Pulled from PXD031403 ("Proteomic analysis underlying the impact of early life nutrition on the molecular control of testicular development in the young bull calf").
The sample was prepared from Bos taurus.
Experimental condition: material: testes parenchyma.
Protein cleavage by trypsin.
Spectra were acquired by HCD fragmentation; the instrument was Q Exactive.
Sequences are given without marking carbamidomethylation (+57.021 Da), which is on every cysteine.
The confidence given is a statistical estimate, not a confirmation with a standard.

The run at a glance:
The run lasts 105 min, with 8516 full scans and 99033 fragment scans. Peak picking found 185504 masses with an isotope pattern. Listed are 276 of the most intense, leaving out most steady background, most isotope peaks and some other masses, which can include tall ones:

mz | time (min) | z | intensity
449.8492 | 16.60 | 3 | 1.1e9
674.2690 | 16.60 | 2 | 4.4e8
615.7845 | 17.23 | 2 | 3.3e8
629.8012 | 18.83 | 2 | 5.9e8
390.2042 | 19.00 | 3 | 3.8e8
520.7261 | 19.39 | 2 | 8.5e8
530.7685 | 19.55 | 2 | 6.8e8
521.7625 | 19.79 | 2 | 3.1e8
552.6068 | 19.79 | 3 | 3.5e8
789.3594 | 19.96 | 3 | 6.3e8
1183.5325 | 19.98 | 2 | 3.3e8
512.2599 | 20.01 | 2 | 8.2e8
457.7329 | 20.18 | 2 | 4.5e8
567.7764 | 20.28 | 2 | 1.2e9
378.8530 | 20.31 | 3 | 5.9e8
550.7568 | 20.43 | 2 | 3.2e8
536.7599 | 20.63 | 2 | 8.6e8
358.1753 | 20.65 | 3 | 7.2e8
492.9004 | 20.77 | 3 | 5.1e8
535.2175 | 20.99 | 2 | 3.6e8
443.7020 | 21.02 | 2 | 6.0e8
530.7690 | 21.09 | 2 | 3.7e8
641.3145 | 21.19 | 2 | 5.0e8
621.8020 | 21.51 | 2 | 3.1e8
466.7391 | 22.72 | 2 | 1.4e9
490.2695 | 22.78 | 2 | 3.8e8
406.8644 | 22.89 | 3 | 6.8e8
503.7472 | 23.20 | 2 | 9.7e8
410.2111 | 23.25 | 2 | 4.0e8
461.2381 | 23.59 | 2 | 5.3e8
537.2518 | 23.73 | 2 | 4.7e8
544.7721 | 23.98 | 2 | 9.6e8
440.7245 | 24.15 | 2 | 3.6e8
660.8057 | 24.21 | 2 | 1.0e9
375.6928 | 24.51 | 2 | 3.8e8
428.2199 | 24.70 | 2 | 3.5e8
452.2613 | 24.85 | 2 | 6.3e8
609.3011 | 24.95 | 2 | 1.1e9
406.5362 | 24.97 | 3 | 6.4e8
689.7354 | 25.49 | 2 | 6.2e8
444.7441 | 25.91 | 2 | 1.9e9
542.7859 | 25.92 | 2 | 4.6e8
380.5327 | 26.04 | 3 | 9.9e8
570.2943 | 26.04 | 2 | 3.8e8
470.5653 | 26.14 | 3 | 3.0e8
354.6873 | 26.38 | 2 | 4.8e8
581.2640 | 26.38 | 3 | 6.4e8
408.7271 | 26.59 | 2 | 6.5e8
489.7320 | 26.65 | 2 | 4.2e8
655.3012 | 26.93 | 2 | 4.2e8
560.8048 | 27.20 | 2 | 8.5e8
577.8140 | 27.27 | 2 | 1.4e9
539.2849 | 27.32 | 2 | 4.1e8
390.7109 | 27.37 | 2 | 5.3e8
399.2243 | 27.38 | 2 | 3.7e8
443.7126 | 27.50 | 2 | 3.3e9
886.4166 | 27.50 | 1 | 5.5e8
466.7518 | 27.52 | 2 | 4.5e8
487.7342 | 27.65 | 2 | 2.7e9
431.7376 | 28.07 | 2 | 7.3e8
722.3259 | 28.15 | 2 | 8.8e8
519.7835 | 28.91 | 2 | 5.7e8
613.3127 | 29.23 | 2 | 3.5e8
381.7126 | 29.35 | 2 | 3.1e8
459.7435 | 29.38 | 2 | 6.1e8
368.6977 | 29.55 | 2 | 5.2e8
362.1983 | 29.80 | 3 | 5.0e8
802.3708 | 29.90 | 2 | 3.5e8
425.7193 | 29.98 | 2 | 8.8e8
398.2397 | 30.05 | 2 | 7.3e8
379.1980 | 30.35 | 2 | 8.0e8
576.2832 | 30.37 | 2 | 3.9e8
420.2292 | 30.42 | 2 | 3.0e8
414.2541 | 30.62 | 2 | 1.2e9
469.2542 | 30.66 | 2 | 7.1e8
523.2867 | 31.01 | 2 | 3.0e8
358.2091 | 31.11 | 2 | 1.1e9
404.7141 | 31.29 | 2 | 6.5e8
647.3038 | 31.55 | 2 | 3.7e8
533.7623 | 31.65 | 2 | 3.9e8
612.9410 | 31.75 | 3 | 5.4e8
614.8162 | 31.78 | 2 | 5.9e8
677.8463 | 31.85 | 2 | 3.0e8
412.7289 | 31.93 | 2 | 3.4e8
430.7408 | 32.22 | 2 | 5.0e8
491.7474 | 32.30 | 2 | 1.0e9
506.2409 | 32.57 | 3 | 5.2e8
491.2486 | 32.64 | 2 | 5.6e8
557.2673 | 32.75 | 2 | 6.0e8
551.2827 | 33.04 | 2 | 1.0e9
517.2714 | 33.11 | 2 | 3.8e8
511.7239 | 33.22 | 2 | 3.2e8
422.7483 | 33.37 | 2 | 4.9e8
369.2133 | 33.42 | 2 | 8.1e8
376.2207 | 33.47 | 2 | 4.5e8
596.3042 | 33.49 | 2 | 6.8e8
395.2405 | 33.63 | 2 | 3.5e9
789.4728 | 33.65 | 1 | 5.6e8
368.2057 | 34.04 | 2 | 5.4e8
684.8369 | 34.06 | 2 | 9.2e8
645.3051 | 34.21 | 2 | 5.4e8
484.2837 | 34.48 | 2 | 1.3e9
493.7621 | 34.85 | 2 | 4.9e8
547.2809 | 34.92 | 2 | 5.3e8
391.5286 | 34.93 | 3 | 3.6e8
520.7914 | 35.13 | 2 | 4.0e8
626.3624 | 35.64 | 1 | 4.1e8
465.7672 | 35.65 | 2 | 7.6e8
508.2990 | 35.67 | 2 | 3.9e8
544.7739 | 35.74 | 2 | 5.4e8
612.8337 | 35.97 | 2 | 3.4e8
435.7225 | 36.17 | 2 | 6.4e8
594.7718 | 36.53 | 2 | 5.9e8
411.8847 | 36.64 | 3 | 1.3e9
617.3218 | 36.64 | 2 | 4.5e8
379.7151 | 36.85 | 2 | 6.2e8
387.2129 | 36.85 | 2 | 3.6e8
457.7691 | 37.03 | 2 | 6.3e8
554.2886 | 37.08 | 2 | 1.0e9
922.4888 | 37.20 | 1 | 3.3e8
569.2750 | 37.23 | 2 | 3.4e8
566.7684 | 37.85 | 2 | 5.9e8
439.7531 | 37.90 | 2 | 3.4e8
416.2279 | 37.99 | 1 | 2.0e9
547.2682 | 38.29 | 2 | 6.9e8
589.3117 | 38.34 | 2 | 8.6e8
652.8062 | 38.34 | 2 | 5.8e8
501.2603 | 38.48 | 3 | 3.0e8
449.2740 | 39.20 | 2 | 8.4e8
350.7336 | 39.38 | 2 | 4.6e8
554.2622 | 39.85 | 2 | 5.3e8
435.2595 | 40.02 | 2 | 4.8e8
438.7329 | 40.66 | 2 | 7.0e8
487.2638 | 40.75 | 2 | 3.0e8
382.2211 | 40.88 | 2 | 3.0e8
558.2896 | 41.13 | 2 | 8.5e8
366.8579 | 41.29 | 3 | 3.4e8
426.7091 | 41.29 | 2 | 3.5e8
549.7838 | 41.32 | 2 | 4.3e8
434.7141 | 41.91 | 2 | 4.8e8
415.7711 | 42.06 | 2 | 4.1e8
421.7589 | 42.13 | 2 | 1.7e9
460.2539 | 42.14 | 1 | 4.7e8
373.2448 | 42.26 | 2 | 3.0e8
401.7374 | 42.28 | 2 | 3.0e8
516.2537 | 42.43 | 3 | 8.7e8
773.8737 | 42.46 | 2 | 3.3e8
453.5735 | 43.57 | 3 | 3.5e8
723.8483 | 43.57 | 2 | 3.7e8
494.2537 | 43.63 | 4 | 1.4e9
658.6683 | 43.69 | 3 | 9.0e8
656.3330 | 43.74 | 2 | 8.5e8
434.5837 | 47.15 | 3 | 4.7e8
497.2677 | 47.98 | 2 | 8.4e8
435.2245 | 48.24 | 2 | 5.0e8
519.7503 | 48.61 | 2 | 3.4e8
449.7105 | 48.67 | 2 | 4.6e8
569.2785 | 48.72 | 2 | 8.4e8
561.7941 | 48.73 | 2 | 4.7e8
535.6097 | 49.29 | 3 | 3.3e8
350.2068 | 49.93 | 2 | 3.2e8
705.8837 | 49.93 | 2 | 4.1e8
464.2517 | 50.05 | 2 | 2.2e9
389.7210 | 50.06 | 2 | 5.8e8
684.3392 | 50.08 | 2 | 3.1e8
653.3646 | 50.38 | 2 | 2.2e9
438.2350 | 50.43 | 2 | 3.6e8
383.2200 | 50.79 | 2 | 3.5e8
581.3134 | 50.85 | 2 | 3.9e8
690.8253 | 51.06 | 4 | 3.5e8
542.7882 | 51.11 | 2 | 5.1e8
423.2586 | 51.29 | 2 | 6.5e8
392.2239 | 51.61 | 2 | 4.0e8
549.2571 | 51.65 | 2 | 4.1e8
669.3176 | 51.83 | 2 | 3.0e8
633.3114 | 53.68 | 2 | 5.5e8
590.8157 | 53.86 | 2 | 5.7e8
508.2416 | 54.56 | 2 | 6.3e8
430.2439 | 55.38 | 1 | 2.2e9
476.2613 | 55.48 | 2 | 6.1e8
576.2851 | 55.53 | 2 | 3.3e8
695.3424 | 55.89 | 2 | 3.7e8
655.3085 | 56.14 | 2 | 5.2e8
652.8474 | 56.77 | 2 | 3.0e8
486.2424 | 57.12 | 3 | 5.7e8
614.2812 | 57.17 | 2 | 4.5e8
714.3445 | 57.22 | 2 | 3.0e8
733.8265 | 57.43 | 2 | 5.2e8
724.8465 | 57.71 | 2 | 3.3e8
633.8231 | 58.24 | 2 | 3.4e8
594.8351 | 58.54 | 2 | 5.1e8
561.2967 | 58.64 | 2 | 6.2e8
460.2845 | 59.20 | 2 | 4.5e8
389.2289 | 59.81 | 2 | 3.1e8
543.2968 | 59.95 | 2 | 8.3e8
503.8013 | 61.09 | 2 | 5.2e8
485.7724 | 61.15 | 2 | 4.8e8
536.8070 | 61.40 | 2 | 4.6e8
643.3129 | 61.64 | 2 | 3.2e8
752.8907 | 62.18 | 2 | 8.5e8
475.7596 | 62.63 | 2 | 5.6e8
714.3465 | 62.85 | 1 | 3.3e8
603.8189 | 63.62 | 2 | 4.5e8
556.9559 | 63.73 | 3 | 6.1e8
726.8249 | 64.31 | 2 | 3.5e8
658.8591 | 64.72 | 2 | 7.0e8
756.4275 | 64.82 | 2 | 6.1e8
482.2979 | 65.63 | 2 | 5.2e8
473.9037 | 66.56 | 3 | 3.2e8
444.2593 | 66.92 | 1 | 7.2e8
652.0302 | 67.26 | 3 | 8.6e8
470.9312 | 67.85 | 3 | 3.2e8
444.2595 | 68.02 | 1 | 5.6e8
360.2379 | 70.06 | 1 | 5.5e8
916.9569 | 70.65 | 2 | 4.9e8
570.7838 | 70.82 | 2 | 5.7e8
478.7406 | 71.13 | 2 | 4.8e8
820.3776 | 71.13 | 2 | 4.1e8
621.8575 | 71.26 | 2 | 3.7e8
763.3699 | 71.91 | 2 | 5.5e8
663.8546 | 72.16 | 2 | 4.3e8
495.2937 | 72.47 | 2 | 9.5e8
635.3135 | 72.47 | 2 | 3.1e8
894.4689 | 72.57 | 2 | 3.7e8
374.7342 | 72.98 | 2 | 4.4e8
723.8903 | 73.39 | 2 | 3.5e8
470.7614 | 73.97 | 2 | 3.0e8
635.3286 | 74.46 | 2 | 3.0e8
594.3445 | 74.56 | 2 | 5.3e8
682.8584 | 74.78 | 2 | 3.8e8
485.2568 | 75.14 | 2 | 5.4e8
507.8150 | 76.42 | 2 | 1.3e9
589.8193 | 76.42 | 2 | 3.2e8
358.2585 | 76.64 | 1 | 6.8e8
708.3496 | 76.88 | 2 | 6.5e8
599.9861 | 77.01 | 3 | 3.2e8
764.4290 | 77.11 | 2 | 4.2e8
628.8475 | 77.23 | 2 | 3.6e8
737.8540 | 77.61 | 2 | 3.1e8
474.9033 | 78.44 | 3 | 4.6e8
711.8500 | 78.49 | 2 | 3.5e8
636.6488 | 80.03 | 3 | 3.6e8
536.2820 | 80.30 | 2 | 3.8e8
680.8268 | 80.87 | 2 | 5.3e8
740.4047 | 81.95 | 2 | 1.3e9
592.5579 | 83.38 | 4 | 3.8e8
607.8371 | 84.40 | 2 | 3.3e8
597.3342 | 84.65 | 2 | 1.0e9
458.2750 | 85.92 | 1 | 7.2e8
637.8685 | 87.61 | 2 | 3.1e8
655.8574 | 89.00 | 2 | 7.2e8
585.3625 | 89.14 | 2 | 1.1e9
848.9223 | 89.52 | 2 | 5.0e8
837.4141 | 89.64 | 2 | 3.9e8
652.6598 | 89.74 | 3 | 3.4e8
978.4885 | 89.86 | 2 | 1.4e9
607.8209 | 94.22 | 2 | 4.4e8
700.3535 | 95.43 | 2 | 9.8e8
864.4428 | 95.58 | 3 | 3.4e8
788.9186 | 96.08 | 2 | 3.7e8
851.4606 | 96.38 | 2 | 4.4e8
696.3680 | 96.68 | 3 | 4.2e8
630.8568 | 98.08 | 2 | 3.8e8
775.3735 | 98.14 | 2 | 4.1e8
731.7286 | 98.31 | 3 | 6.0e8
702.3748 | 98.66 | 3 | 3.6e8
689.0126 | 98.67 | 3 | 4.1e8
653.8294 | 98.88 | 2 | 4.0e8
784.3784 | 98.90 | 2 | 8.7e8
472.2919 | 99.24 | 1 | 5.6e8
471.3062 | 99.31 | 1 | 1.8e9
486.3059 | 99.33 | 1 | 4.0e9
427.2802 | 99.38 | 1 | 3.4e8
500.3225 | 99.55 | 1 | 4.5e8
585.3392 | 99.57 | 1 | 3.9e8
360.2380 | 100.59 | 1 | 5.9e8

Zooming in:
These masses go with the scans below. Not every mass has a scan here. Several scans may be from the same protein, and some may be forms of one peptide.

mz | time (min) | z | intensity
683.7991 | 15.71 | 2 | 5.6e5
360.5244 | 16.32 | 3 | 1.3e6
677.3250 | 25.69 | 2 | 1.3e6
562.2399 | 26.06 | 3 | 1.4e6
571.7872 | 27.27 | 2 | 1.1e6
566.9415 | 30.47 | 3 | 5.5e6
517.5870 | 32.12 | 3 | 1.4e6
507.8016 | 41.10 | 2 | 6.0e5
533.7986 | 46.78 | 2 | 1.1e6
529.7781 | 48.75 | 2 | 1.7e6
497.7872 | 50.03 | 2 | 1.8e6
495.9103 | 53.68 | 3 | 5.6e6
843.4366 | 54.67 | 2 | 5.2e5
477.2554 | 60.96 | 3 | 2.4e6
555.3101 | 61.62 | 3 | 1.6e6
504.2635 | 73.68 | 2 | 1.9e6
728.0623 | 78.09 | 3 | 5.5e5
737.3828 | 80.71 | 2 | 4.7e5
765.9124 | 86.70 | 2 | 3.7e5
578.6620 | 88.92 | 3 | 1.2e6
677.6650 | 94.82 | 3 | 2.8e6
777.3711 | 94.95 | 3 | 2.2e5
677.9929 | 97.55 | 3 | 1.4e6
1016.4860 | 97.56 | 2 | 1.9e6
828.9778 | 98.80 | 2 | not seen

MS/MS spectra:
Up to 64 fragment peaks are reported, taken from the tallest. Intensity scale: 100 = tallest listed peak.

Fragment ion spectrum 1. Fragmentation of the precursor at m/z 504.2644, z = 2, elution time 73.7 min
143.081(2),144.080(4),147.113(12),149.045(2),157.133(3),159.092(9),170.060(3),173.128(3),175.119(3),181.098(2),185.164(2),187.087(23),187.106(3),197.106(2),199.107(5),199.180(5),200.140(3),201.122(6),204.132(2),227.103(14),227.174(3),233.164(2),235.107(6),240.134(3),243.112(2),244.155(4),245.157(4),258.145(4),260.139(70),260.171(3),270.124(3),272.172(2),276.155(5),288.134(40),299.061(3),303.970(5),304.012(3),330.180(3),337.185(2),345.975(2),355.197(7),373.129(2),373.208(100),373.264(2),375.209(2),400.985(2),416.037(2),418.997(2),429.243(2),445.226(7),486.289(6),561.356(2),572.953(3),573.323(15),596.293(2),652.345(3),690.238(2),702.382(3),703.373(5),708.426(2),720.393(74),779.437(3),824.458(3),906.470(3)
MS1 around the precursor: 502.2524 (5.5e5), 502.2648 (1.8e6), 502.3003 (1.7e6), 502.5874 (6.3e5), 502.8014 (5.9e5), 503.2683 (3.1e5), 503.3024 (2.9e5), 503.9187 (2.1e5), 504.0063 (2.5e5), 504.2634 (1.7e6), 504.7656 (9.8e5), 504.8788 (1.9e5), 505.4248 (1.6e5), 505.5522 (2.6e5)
Marked peaks: 147.113 (y1), 276.155 (y2), 373.208 (y3), 486.289 (y4), 573.323 (y5), 720.393 (y6), 906.470 (y7), 288.134 (b2), 258.145 (y2-H2O), 355.197 (y3-H2O), 702.382 (y6-H2O), 445.226 (y7-NH3^2), 270.124 (b2-H2O), 260.139 (a2), 173.128 (internal SI-CO), 199.107 (internal PE-CO), 201.122 (internal SI), 227.103 (internal PE), 235.107 (internal FS), 159.092 (W immonium)
Peptide call: TWFSIPEK
Certainty: near certain

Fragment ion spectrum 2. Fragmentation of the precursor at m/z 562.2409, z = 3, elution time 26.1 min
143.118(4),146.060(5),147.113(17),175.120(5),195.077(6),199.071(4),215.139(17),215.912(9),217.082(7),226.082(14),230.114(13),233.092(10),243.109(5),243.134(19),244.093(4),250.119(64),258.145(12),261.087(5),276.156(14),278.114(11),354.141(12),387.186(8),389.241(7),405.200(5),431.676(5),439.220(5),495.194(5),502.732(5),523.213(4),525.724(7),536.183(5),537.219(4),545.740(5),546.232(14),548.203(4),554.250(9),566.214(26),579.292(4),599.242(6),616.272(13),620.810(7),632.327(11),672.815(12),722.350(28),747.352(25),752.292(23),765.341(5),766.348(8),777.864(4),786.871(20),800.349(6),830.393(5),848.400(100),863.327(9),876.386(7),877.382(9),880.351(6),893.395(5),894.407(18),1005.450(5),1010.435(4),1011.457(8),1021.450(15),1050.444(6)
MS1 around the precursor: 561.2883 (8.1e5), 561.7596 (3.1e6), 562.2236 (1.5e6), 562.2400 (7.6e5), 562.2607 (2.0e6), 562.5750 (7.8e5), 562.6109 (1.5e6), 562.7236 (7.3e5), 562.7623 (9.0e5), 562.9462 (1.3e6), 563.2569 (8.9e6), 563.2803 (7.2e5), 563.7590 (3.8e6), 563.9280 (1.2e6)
Marked peaks: 175.120 (y1), 800.349 (y6), 1050.444 (y8), 525.724 (y8^2), 599.242 (y9^2)
Peptide call: ASSELM[+15.9949]SYCEQHAR
Certainty: very likely

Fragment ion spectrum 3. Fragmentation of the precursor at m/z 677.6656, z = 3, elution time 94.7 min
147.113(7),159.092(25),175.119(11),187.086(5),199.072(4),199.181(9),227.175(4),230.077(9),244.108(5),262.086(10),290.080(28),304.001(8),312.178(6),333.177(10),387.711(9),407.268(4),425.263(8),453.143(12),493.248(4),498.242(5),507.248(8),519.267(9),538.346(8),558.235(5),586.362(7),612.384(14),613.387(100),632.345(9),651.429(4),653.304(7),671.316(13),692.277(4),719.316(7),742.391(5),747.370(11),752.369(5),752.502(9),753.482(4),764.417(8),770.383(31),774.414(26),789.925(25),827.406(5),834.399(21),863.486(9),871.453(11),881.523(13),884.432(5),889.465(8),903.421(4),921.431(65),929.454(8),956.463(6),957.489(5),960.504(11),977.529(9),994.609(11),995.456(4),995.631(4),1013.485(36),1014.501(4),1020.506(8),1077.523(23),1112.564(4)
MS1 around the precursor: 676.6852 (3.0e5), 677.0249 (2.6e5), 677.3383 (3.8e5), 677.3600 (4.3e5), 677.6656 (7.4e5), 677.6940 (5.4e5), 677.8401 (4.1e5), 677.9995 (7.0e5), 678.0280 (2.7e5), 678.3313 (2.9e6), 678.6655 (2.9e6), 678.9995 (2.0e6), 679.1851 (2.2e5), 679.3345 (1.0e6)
Marked peaks: 175.119 (y1), 312.178 (y2), 425.263 (y3), 538.346 (y4), 651.429 (y5), 881.523 (y7), 994.609 (y8), 789.925 (y14^2), 871.453 (y15^2), 290.080 (b2), 453.143 (b3), 692.277 (b6), 262.086 (a2)
Peptide call: CEYPAACNALETLLIHR
Certainty: near certain
Apparently also in the isolation window: DNFNVDEIFLK (2+), giving 147.113 (y1), 230.077 (b2), 407.268 (y3), 764.417 (y6), 863.486 (y7), 977.529 (y8)

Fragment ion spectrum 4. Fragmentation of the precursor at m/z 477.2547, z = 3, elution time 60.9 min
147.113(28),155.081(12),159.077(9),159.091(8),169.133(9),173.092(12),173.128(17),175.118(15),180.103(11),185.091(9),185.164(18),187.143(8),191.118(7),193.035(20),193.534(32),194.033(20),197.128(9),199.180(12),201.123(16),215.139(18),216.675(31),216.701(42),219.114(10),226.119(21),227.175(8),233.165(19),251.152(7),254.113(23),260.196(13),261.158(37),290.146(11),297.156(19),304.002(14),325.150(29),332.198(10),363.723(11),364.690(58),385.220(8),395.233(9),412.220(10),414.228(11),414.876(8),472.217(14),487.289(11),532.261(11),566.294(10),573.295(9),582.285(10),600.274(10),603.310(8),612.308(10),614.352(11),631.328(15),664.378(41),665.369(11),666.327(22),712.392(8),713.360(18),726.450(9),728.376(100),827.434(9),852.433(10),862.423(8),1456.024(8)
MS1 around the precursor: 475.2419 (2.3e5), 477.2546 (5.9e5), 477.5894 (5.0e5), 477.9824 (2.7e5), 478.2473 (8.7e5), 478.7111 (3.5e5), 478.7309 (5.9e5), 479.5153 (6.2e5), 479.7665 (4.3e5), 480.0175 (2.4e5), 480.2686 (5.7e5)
Marked peaks: 147.113 (y1), 385.220 (y3), 532.261 (y4), 631.328 (y5), 728.376 (y6), 364.690 (y6^2), 827.434 (y7), 414.228 (y7^2), 603.310 (b6), 664.378 (y6-CH4SO), 254.113 (b3-H2O), 325.150 (b4-H2O), 472.217 (b5-H2O), 173.092 (a2), 332.198 (internal AFL)
Peptide call: EAAAFLVPVM[+15.9949]THK
Certainty: near certain

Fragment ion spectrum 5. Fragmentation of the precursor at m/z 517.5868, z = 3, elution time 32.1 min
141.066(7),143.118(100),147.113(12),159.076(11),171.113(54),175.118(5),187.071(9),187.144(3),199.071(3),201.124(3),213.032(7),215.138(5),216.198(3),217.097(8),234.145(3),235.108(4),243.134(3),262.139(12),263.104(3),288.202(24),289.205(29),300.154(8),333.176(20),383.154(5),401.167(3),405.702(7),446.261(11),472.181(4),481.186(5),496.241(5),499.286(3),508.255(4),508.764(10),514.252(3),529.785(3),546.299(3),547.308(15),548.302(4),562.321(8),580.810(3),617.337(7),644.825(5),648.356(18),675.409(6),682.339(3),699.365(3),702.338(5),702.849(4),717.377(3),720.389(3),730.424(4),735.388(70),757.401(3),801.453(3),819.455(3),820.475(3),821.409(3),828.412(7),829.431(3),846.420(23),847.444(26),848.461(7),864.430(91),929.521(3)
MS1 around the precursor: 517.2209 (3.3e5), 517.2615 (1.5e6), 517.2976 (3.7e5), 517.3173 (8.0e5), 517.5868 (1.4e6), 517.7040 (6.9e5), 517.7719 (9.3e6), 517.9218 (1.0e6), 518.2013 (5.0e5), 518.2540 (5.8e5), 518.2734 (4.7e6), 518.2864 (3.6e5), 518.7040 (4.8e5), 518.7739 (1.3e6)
Marked peaks: 147.113 (y1), 546.299 (y4), 617.337 (y5), 730.424 (y6), 801.453 (y7), 929.521 (y8), 529.785 (y9^2), 644.825 (y11^2), 702.338 (y12^2), 263.104 (b2), 235.108 (a2)
Peptide call: FDETEQALANERK
Certainty: very likely

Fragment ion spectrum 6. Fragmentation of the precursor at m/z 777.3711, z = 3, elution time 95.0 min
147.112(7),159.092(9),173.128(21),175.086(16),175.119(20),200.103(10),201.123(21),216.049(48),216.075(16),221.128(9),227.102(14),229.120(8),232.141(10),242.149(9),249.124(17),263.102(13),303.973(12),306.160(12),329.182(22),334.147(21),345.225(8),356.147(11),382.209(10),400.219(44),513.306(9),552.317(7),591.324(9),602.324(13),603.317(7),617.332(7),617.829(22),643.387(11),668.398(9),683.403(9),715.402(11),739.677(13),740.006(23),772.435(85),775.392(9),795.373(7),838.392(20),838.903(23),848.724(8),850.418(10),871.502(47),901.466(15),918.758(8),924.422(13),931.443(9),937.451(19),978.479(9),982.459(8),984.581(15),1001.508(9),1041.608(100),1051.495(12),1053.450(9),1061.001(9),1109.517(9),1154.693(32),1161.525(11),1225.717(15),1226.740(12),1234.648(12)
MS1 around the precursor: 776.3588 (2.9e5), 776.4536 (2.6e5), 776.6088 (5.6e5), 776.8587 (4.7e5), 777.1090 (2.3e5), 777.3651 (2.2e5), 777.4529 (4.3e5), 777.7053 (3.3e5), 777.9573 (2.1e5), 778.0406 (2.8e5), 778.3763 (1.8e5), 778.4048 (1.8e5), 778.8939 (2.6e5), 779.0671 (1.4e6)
Marked peaks: 175.119 (y1), 232.141 (y2), 345.225 (y3), 643.387 (y6), 772.435 (y7), 901.466 (y8), 263.102 (b2)
Peptide call: DFAVYGLENEYQEEGQLLGR
Certainty: very likely
Apparently also in the isolation window: SLQALGLVGLQEAVR (2+), giving 201.123 (b2), 329.182 (b3), 400.219 (b4), 513.306 (b5), 602.324 (y5), 683.403 (b7), 871.502 (y8), 984.581 (y9), 1041.608 (y10), 1154.693 (y11)

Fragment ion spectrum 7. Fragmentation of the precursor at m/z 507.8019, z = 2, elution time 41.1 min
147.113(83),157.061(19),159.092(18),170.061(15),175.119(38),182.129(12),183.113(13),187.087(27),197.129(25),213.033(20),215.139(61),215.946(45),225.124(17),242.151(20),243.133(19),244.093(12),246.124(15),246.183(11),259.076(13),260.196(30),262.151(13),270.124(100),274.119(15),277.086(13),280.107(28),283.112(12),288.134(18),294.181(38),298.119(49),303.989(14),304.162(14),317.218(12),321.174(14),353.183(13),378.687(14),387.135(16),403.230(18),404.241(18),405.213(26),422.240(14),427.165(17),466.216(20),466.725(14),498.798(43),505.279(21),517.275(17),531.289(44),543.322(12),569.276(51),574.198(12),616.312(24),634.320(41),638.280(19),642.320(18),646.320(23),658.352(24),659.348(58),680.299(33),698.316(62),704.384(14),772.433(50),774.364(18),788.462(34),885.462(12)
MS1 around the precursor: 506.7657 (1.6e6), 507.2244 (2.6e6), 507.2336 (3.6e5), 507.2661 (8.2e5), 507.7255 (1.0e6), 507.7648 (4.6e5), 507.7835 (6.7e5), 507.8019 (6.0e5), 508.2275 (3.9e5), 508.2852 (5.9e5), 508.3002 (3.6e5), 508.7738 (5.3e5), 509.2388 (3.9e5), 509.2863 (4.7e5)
Marked peaks: 147.113 (y1), 246.183 (y2), 317.218 (y3), 498.798 (parent-H2O^2)
Peptide call: QSLQQLAVK
Certainty: toss-up

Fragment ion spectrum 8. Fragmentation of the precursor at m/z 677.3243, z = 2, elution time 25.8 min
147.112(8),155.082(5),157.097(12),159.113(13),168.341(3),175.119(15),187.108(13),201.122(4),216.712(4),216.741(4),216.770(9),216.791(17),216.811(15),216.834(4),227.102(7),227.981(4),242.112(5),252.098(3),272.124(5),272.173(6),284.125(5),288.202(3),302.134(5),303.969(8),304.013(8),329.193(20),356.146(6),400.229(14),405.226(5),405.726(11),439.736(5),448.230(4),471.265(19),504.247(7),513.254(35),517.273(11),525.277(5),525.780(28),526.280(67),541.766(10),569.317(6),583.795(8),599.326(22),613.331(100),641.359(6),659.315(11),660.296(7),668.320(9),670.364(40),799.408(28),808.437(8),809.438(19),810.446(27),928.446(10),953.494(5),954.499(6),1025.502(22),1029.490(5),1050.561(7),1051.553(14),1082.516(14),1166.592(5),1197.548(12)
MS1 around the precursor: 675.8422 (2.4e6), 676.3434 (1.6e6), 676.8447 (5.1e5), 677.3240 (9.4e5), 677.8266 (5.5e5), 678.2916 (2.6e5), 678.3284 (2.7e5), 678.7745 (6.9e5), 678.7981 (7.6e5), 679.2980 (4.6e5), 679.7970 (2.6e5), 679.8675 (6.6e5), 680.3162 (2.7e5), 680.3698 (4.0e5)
Marked peaks: 175.119 (y1), 272.173 (y2), 329.193 (y3), 400.229 (y4), 471.265 (y5), 599.326 (y6), 670.364 (y7), 799.408 (y8), 928.446 (y9), 1025.502 (y10), 513.254 (y10^2), 1082.516 (y11), 541.766 (y11^2), 1197.548 (y12), 157.097 (b2), 272.124 (b3), 504.247 (y10-H2O^2), 668.320 (parent-H2O^2), 284.125 (internal GPE), 356.146 (internal PEE)
Peptide call: GVDGPEEAQAAGPR
Certainty: near certain

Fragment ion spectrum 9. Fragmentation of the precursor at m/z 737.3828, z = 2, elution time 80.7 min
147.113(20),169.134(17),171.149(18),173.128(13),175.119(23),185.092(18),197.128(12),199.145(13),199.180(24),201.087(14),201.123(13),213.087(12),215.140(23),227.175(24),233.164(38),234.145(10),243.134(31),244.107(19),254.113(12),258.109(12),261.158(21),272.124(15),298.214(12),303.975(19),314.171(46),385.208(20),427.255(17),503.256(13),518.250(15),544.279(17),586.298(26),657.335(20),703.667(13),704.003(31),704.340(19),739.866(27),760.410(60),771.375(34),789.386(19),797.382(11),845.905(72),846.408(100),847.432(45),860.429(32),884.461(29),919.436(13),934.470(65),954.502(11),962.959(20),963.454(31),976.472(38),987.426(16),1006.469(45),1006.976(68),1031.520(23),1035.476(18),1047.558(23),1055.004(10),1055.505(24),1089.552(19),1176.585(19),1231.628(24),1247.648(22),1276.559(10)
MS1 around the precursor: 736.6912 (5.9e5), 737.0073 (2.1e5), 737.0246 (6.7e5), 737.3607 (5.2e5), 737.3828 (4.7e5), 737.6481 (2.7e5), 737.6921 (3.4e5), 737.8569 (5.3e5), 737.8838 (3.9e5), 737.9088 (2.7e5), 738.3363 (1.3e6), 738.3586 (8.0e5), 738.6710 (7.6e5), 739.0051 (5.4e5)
Marked peaks: 147.113 (y1), 234.145 (y2), 976.472 (y8), 1089.552 (y9), 1231.628 (y11), 243.134 (b2), 314.171 (b3), 385.208 (b4), 215.140 (a2)
Peptide call: IEAAIWNEIEASK
Certainty: very likely
Apparently also in the isolation window: LLAELSSPFVNQR (2+), giving 175.119 (y1), 227.175 (b2), 298.214 (b3), 427.255 (b4), 760.410 (y6), 934.470 (y8), 1047.558 (y9)

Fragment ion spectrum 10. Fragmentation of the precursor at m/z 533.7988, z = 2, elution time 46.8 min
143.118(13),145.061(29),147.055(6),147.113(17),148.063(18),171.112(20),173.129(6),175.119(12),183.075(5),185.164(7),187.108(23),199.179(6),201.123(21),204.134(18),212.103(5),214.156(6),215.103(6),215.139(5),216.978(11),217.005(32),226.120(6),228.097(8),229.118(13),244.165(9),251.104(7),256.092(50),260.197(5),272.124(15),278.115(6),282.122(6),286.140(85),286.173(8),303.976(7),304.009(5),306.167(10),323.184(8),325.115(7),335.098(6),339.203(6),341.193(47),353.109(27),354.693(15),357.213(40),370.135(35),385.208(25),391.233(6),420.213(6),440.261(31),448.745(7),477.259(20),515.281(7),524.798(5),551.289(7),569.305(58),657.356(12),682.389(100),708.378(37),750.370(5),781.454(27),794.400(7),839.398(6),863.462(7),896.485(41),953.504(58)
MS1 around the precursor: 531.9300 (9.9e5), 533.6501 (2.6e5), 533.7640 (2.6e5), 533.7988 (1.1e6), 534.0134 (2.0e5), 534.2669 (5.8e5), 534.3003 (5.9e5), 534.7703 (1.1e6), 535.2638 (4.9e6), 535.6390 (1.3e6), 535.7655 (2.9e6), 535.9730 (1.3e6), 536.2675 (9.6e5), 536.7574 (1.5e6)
Marked peaks: 147.113 (y1), 204.134 (y2), 341.193 (y3), 440.261 (y4), 569.305 (y5), 682.389 (y6), 781.454 (y7), 391.233 (y7^2), 896.485 (y8), 448.745 (y8^2), 953.504 (y9), 477.259 (y9^2), 171.112 (b2), 286.140 (b3), 385.208 (b4), 863.462 (b8), 187.108 (y2-NH3), 323.184 (y3-H2O), 551.289 (y5-H2O), 143.118 (a2), 357.213 (a4), 524.798 (parent-H2O^2), 201.123 (internal EV-CO), 215.103 (internal DV), 229.118 (internal EV), 272.124 (internal GDV)
Peptide call: LGDVIEVHGK
Certainty: near certain

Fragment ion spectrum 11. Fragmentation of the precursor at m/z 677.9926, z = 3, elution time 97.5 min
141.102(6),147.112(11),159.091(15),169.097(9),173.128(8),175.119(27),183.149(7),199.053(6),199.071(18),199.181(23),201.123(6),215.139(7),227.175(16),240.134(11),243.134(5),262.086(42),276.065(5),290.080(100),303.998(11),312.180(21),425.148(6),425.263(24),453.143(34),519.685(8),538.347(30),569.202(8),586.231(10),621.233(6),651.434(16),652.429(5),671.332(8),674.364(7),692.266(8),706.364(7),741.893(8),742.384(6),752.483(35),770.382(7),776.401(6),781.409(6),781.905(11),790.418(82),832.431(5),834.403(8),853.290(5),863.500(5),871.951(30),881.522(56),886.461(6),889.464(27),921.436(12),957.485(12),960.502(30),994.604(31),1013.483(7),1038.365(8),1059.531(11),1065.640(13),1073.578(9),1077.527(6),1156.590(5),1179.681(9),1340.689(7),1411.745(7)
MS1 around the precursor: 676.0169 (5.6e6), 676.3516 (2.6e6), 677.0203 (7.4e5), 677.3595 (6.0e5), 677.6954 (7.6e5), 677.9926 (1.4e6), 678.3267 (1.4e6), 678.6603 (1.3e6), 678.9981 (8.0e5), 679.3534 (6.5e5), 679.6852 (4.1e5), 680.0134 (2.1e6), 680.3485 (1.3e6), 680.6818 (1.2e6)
Relative to scan 3, the neutral mass is about 0.98 Da heavier. Shared peaks include scan 3's b6, y1, y2, y3, y4, y5, y7 and y8. Moved by the same mass, divided by the ion's charge: that scan's y14^2 to 790.418, y15^2 to 871.951.
Marked peaks: 175.119 (y1), 312.180 (y2), 425.263 (y3), 538.347 (y4), 651.434 (y5), 752.483 (y6), 881.522 (y7), 994.604 (y8), 1065.640 (y9), 1340.689 (y11), 1411.745 (y12), 706.364 (y12^2), 741.893 (y13^2), 790.418 (y14^2), 871.951 (y15^2), 290.080 (b2), 453.143 (b3), 621.233 (b5), 692.266 (b6), 1038.365 (b9), 863.500 (y7-H2O), 781.409 (y14-H2O^2), 781.905 (y14-NH3^2), 262.086 (a2), 425.148 (a3), 141.102 (internal PA-CO), 169.097 (internal PA), 199.181 (internal LL-CO), 215.139 (internal TL), 227.175 (internal LL), 240.134 (internal PAA), 243.134 (internal LE), 276.065 (internal CN[+0.9840]), 586.231 (internal PAACN[+0.9840]A)
Peptide call: CEYPAACN[+0.9840]ALETLLIHR
Certainty: very likely

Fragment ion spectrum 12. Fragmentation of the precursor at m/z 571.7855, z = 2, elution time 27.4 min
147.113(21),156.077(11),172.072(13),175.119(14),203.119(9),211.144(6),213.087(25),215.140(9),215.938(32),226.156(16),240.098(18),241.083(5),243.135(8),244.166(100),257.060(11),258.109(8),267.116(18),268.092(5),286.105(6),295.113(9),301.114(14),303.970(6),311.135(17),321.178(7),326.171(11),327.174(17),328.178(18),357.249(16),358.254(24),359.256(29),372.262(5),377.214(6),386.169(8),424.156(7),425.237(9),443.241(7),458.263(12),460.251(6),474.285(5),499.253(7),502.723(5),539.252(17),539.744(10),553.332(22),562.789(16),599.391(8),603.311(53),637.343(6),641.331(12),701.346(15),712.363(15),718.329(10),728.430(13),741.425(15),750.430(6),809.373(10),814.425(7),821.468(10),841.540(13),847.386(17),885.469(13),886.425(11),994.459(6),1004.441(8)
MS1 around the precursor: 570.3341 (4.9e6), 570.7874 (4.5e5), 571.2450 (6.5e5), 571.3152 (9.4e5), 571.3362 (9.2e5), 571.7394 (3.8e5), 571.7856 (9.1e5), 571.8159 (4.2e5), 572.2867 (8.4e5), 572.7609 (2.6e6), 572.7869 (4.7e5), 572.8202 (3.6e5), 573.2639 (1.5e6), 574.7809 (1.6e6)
Marked peaks: 175.119 (y1), 701.346 (y5), 814.425 (y6), 885.469 (y7), 443.241 (y7^2), 258.109 (b2), 637.343 (y5-CH4SO), 750.430 (y6-CH4SO), 821.468 (y7-CH4SO), 240.098 (b2-H2O), 241.083 (b2-NH3), 311.135 (b3-H2O), 562.789 (parent-H2O^2)
Peptide call: EQALELM[+15.9949]HR
Certainty: very likely
Apparently also in the isolation window: NGELENIKPK (2+), giving 147.113 (y1), 172.072 (b2), 244.166 (y2), 301.114 (b3), 372.262 (y3), 599.391 (y5), 728.430 (y6)

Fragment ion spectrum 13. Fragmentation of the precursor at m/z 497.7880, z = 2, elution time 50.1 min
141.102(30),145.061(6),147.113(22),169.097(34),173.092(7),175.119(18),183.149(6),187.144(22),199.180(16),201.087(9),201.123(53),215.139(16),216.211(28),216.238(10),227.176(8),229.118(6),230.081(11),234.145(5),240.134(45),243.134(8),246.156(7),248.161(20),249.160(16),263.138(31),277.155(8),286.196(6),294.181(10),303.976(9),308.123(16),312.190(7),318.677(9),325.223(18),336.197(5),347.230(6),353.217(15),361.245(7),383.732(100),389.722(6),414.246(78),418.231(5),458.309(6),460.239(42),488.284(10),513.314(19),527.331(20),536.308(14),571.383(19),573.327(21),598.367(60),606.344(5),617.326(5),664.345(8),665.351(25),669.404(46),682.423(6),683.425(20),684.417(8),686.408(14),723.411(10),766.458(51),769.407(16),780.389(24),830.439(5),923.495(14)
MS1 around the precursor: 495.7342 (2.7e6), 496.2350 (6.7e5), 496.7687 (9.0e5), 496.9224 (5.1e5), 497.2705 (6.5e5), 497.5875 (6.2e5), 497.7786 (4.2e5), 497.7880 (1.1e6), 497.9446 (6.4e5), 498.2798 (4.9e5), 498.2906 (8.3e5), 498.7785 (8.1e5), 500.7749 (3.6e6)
Marked peaks: 175.119 (y1), 246.156 (y2), 414.246 (y4), 527.331 (y5), 598.367 (y6), 669.404 (y7), 766.458 (y8), 383.732 (y8^2), 229.118 (b2), 201.123 (a2), 240.134 (internal PAA), 353.217 (internal IPAA)
Peptide call: DIPAALPAAR
Certainty: near certain

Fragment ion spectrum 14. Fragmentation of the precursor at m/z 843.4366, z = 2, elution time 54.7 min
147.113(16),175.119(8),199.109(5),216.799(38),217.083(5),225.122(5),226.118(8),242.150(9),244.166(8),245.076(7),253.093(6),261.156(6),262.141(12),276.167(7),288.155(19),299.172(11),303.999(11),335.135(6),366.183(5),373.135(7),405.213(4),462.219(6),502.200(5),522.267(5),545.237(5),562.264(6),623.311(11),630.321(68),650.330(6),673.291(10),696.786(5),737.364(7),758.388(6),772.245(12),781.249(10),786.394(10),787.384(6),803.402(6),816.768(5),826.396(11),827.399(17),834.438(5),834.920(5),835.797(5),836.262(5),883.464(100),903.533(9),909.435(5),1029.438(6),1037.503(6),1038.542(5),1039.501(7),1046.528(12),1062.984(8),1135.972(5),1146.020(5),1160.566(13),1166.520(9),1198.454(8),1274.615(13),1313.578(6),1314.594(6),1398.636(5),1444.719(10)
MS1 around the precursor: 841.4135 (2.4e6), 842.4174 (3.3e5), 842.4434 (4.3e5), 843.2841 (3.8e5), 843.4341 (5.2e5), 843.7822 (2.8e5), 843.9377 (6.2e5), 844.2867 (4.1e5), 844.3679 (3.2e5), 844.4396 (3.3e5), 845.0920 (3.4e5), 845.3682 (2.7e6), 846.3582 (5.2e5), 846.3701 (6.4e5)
Marked peaks: 175.119 (y1), 276.167 (y2), 405.213 (y3), 630.321 (y5), 883.464 (y8), 1046.528 (y9), 1160.566 (y10), 1274.615 (y11), 1444.719 (y13), 242.150 (b2), 299.172 (b3), 803.402 (b7), 225.122 (b2-NH3), 623.311 (b6-NH3), 1038.542 (b10-H2O), 834.920 (parent-NH3^2), 226.118 (internal PQ)
Peptide call: LQGLNNYPGVPQETR
Certainty: near certain
Apparently also in the isolation window: DEQFEQCVQNFNK (2+), giving 147.113 (y1), 245.076 (b2), 261.156 (y2), 373.135 (b3), 522.267 (y4), 650.330 (y5), 1166.520 (y9)

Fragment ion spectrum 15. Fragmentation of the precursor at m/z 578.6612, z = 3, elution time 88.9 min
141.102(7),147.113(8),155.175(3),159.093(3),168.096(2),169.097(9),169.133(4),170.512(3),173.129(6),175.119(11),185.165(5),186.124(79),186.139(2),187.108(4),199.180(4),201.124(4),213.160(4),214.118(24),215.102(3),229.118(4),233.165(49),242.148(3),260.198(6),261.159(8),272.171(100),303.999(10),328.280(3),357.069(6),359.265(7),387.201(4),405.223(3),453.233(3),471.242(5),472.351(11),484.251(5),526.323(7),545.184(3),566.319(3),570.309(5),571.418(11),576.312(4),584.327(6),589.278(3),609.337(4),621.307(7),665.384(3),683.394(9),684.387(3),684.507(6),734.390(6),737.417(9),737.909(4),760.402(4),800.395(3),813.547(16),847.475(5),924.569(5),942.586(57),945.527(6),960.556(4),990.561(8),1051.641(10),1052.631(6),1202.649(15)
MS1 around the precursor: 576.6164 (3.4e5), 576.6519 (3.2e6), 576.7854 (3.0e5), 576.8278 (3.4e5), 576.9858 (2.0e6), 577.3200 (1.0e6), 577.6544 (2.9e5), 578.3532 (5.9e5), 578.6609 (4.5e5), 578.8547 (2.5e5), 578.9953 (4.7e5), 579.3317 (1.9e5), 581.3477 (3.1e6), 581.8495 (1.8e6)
Marked peaks: 175.119 (y1), 272.171 (y2), 387.201 (y3), 484.251 (y4), 621.307 (y5), 734.390 (y6), 847.475 (y7), 960.556 (y8), 665.384 (y11^2), 737.417 (y13^2), 261.159 (b2), 233.165 (a2)
Peptide call: FIGSIQQLIIHPDPR
Certainty: near certain
Apparently also in the isolation window: NVEELVIVLK (2+), giving 147.113 (y1), 214.118 (b2), 260.198 (y2), 359.265 (y3), 472.351 (y4), 571.418 (y5), 813.547 (y7), 942.586 (y8)

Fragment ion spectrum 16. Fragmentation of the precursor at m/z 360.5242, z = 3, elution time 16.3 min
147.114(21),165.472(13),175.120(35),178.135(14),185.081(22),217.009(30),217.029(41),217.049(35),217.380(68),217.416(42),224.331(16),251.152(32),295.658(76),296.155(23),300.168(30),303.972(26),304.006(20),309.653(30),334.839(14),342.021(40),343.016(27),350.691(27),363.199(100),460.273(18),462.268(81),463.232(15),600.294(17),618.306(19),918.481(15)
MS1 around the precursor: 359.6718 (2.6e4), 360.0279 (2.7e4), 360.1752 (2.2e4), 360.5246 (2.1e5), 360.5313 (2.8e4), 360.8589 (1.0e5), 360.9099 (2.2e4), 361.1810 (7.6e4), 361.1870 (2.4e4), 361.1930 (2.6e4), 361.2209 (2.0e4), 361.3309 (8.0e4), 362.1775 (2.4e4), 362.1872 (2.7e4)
Marked peaks: 175.120 (y1), 363.199 (y3), 462.268 (y4), 300.168 (y5^2), 350.691 (y6^2), 251.152 (b2), 618.306 (b5), 309.653 (b5^2), 463.232 (b4-H2O), 600.294 (b5-H2O)
Peptide call: HLETHVSTR
Certainty: near certain

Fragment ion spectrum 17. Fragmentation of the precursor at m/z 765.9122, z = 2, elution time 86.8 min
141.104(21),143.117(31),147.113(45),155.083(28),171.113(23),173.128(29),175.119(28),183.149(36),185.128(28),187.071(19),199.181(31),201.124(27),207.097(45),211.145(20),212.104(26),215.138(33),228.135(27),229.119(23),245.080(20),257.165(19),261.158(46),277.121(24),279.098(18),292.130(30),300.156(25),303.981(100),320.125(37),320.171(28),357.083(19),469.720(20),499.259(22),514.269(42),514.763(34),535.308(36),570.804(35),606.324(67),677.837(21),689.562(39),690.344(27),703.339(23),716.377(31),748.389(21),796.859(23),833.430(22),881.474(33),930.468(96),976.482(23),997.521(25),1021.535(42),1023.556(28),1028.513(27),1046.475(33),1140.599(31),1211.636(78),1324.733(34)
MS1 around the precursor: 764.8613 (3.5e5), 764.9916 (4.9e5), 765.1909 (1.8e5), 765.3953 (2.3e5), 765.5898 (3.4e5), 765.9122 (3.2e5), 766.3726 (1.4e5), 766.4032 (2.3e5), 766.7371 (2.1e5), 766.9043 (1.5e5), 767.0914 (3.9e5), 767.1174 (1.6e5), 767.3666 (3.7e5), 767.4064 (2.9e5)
Marked peaks: 207.097 (y2), 320.171 (b2), 716.377 (b6), 930.468 (b8), 514.269 (b9^2), 1140.599 (b10), 570.804 (b10^2), 1211.636 (b11), 606.324 (b11^2), 1324.733 (b12)
Peptide call: YRIPADVDPLAITS
Certainty: very likely
Next best: YRIPDAVDPLAITS, long shot
The peaks leave doubt about the order of one residue pair.

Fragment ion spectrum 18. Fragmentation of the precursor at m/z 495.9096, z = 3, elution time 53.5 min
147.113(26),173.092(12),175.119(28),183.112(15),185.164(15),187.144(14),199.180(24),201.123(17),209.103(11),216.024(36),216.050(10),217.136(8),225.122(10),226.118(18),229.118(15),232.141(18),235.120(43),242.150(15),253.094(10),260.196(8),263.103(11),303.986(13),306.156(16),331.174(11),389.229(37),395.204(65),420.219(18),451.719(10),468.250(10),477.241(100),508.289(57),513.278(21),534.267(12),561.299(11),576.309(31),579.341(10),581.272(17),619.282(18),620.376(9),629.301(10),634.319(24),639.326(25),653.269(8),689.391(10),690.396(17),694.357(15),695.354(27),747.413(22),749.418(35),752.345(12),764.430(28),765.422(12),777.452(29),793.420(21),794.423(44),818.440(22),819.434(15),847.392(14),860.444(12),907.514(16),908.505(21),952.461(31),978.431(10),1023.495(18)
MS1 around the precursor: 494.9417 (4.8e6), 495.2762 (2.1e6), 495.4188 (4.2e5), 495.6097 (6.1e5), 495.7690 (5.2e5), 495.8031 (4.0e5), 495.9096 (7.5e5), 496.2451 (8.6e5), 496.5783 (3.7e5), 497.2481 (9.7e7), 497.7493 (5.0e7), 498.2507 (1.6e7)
Marked peaks: 175.119 (y1), 232.141 (y2), 395.204 (y3), 508.289 (y4), 639.326 (y5), 952.461 (y8), 1023.495 (y9), 629.301 (y11^2), 229.118 (b2), 534.267 (b5), 847.392 (b8), 978.431 (b9), 201.123 (a2), 306.156 (internal PHA), 619.282 (internal PHAPSE)
Peptide call: IDPHAPSEMLYGR
Certainty: near certain
Apparently also in the isolation window: SQIHDIVLVGGSTR (3+), giving 420.219 (y4), 477.241 (y5), 576.309 (y6), 581.272 (b5), 689.391 (y7), 793.420 (b7)

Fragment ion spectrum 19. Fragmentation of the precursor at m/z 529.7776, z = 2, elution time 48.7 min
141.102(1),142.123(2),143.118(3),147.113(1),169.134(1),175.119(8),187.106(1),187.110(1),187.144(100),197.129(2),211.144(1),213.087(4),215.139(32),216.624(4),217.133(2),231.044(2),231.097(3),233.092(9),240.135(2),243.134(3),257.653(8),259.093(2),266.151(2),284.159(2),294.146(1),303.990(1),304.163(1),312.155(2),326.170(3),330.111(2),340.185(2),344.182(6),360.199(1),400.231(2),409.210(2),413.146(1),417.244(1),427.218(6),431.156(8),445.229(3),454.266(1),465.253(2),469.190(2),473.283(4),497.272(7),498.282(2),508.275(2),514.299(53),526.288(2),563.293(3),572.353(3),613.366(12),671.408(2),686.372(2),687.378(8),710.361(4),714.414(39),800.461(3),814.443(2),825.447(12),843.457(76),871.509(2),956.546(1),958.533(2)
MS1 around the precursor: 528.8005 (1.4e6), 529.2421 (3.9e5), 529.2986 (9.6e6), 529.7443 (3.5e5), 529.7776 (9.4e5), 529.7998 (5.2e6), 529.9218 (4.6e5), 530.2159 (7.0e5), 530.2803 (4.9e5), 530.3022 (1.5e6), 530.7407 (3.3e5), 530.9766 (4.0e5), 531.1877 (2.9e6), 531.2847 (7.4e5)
Marked peaks: 175.119 (y1), 360.199 (y3), 473.283 (y4), 572.353 (y5), 687.378 (y6), 800.461 (y7), 465.253 (y8^2), 259.093 (b2), 469.190 (b4-H2O), 231.097 (a2), 344.182 (a3)
Peptide call: EEIDVLQGR
Certainty: very likely
Apparently also in the isolation window: TLETVPLER (2+), giving 215.139 (b2), 304.163 (y2), 417.244 (y3), 445.229 (b4), 514.299 (y4), 613.366 (y5), 714.414 (y6), 843.457 (y7), 956.546 (y8)

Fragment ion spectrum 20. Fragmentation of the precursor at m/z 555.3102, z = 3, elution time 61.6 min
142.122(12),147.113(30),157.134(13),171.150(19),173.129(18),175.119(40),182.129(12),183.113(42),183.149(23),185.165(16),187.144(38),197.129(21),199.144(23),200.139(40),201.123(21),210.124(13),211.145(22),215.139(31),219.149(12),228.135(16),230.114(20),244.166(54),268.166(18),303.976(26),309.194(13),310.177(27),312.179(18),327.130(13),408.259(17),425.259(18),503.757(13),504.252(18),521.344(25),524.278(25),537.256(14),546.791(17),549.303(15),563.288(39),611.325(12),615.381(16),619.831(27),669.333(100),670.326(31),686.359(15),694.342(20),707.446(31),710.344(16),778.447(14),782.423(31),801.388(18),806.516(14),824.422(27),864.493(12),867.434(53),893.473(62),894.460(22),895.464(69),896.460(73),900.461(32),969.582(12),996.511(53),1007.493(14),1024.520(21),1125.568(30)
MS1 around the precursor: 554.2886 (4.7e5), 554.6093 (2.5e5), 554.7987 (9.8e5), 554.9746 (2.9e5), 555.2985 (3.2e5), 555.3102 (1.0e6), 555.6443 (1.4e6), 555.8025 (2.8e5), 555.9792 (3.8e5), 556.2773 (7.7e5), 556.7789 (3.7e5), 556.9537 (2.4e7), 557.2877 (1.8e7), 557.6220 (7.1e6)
Marked peaks: 175.119 (y1), 312.179 (y2), 425.259 (y3), 669.333 (y5), 782.423 (y6), 896.460 (y7), 1024.520 (y8), 1125.568 (y9), 563.288 (y9^2), 619.831 (y10^2), 228.135 (b2), 1007.493 (y8-NH3), 503.757 (y8-H2O^2), 504.252 (y8-NH3^2), 210.124 (b2-H2O), 309.194 (b3-H2O), 310.177 (b3-NH3), 408.259 (b4-H2O), 521.344 (b5-H2O), 864.493 (b8-H2O), 200.139 (a2), 549.303 (parent-H2O^3)
Peptide call: QVVVITQNIDELHR
Certainty: near certain

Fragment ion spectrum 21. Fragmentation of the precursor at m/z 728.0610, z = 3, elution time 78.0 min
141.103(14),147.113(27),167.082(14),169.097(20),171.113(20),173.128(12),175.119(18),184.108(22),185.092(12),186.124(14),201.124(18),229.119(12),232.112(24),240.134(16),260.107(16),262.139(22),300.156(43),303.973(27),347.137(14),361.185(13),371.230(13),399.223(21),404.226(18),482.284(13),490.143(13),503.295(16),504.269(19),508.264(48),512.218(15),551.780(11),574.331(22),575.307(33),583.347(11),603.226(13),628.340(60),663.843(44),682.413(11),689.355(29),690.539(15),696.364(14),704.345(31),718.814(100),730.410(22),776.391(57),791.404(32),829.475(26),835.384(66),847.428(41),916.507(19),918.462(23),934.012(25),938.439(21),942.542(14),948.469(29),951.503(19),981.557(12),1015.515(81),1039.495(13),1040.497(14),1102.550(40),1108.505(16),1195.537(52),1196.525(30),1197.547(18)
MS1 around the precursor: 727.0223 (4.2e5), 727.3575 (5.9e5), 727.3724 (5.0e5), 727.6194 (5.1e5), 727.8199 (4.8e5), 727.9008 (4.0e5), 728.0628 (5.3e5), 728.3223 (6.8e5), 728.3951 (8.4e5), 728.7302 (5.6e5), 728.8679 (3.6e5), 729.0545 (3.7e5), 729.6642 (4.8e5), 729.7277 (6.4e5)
Marked peaks: 175.119 (y1), 404.226 (y3), 503.295 (y4), 574.331 (y5), 689.355 (y6), 776.391 (y7), 847.428 (y8), 918.462 (y9), 1015.515 (y10), 508.264 (y10^2), 1102.550 (y11), 551.780 (y11^2), 171.113 (b2), 300.156 (b3), 399.223 (b4), 981.557 (b10), 371.230 (a4), 240.134 (internal PAA), 583.347 (internal PITVTA)
Peptide call: LGEVPITVTAVSPAASDAVTQR
Certainty: near certain
Apparently also in the isolation window: QMSCLMEALEDK (2+), giving 147.113 (y1), 260.107 (b2), 262.139 (y2), 347.137 (b3), 504.269 (y4), 575.307 (y5), 704.345 (y6), 835.384 (y7), 948.469 (y8), 1108.505 (y9), 1195.537 (y10)

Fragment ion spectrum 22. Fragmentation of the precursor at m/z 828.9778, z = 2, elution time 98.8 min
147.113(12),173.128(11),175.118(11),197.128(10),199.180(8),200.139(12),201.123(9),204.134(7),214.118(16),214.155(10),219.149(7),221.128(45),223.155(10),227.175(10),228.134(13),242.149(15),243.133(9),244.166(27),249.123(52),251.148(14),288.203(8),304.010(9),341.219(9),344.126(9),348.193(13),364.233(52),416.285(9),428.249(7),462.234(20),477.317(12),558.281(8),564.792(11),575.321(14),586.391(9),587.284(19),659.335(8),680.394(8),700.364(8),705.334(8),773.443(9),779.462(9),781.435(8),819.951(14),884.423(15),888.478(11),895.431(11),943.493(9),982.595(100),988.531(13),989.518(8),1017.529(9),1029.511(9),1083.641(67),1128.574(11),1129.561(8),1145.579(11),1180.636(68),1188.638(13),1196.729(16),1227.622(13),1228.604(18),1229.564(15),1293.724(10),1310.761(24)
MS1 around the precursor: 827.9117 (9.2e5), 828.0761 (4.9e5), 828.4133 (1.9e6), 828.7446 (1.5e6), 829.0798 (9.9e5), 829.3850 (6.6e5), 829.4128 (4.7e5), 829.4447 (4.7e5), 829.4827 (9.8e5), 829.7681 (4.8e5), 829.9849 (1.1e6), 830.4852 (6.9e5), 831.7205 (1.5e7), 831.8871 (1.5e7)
Marked peaks: 175.118 (y1), 288.203 (y2), 1180.636 (y10), 1293.724 (y11), 227.175 (b2), 364.233 (b3), 477.317 (b4), 199.180 (a2)
Peptide call: ILHIPEFYVGSILR
Certainty: very likely

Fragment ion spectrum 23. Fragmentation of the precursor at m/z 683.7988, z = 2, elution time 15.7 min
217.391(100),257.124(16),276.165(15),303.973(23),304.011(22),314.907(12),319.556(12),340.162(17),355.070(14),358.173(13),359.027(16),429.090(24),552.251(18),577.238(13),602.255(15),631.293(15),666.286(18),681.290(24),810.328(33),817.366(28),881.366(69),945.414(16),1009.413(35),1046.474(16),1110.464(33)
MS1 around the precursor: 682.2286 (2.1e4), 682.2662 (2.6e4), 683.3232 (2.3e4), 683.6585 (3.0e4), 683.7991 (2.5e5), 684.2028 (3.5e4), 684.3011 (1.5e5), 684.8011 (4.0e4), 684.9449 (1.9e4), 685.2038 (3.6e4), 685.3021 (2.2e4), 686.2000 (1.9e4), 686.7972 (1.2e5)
Marked peaks: 276.165 (y2), 552.251 (y4), 681.290 (y5), 810.328 (y6), 881.366 (y7), 1009.413 (y8), 1110.464 (y9), 257.124 (b3), 358.173 (b4), 817.366 (y7-CH4SO), 1046.474 (y9-CH4SO), 340.162 (b4-H2O)
Peptide call: GAQTQAEEEM[+15.9949]TR
Certainty: near certain

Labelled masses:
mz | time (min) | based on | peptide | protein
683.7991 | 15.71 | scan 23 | GAQTQAEEEM[+15.9949]TR | FSTL1
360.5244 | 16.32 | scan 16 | HLETHVSTR | SUN1
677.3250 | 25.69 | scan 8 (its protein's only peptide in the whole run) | GVDGPEEAQAAGPR | AARD (rests on one peptide)
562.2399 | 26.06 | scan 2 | ASSELM[+15.9949]SYCEQHAR | GNG7
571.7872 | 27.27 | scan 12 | EQALELM[+15.9949]HR | BTD
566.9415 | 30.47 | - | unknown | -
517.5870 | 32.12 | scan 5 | FDETEQALANERK | DDX46
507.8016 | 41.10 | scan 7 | QSLQQLAVK (only a guess) | PARP9, if the peptide is right
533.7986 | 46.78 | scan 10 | LGDVIEVHGK | CRYAB
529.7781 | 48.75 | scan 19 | EEIDVLQGR | FGL2
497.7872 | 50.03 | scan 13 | DIPAALPAAR | YIPF3
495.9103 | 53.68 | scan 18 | IDPHAPSEMLYGR | LANCL1
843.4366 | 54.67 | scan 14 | LQGLNNYPGVPQETR | PARP9
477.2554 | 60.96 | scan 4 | EAAAFLVPVM[+15.9949]THK | COL15A1
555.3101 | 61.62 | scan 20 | QVVVITQNIDELHR | SIRT5
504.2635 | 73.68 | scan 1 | TWFSIPEK | DHFR
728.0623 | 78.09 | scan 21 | LGEVPITVTAVSPAASDAVTQR | CD109
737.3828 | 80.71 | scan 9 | IEAAIWNEIEASK | MRPL19
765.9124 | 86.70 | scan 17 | YRIPADVDPLAITS | CRYAB
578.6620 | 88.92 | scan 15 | FIGSIQQLIIHPDPR | COL15A1
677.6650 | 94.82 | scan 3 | CEYPAACNALETLLIHR | ALDH18A1
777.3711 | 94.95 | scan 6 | DFAVYGLENEYQEEGQLLGR | SUN1
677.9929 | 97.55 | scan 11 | CEYPAACN[+0.9840]ALETLLIHR | ALDH18A1
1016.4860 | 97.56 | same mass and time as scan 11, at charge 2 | CEYPAACN[+0.9840]ALETLLIHR | ALDH18A1
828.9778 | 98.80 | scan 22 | ILHIPEFYVGSILR | MRPL19

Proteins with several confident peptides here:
- Scans 4 and 15: 2 peptides of Collagen type XV alpha 1 chain (COL15A1, F1MUC5). These scans cover residues 144-156 and 211-225 of its 1383 residues.
- Scans 6 and 16: 2 peptides of Sad1 and UNC84 domain containing 1 (SUN1, A0AAA9TPL0). These scans cover residues 303-311 and 828-847 of its 900 residues.
- Scans 9 and 22: 2 peptides of Large ribosomal subunit protein bL19m (MRPL19, F1MMM8). These scans cover residues 105-118 and 278-290 of its 292 residues.
- Scans 10 and 17: 2 peptides of Alpha-crystallin B chain (CRYAB, P02510). These scans cover residues 94-103 and 122-135 of its 175 residues.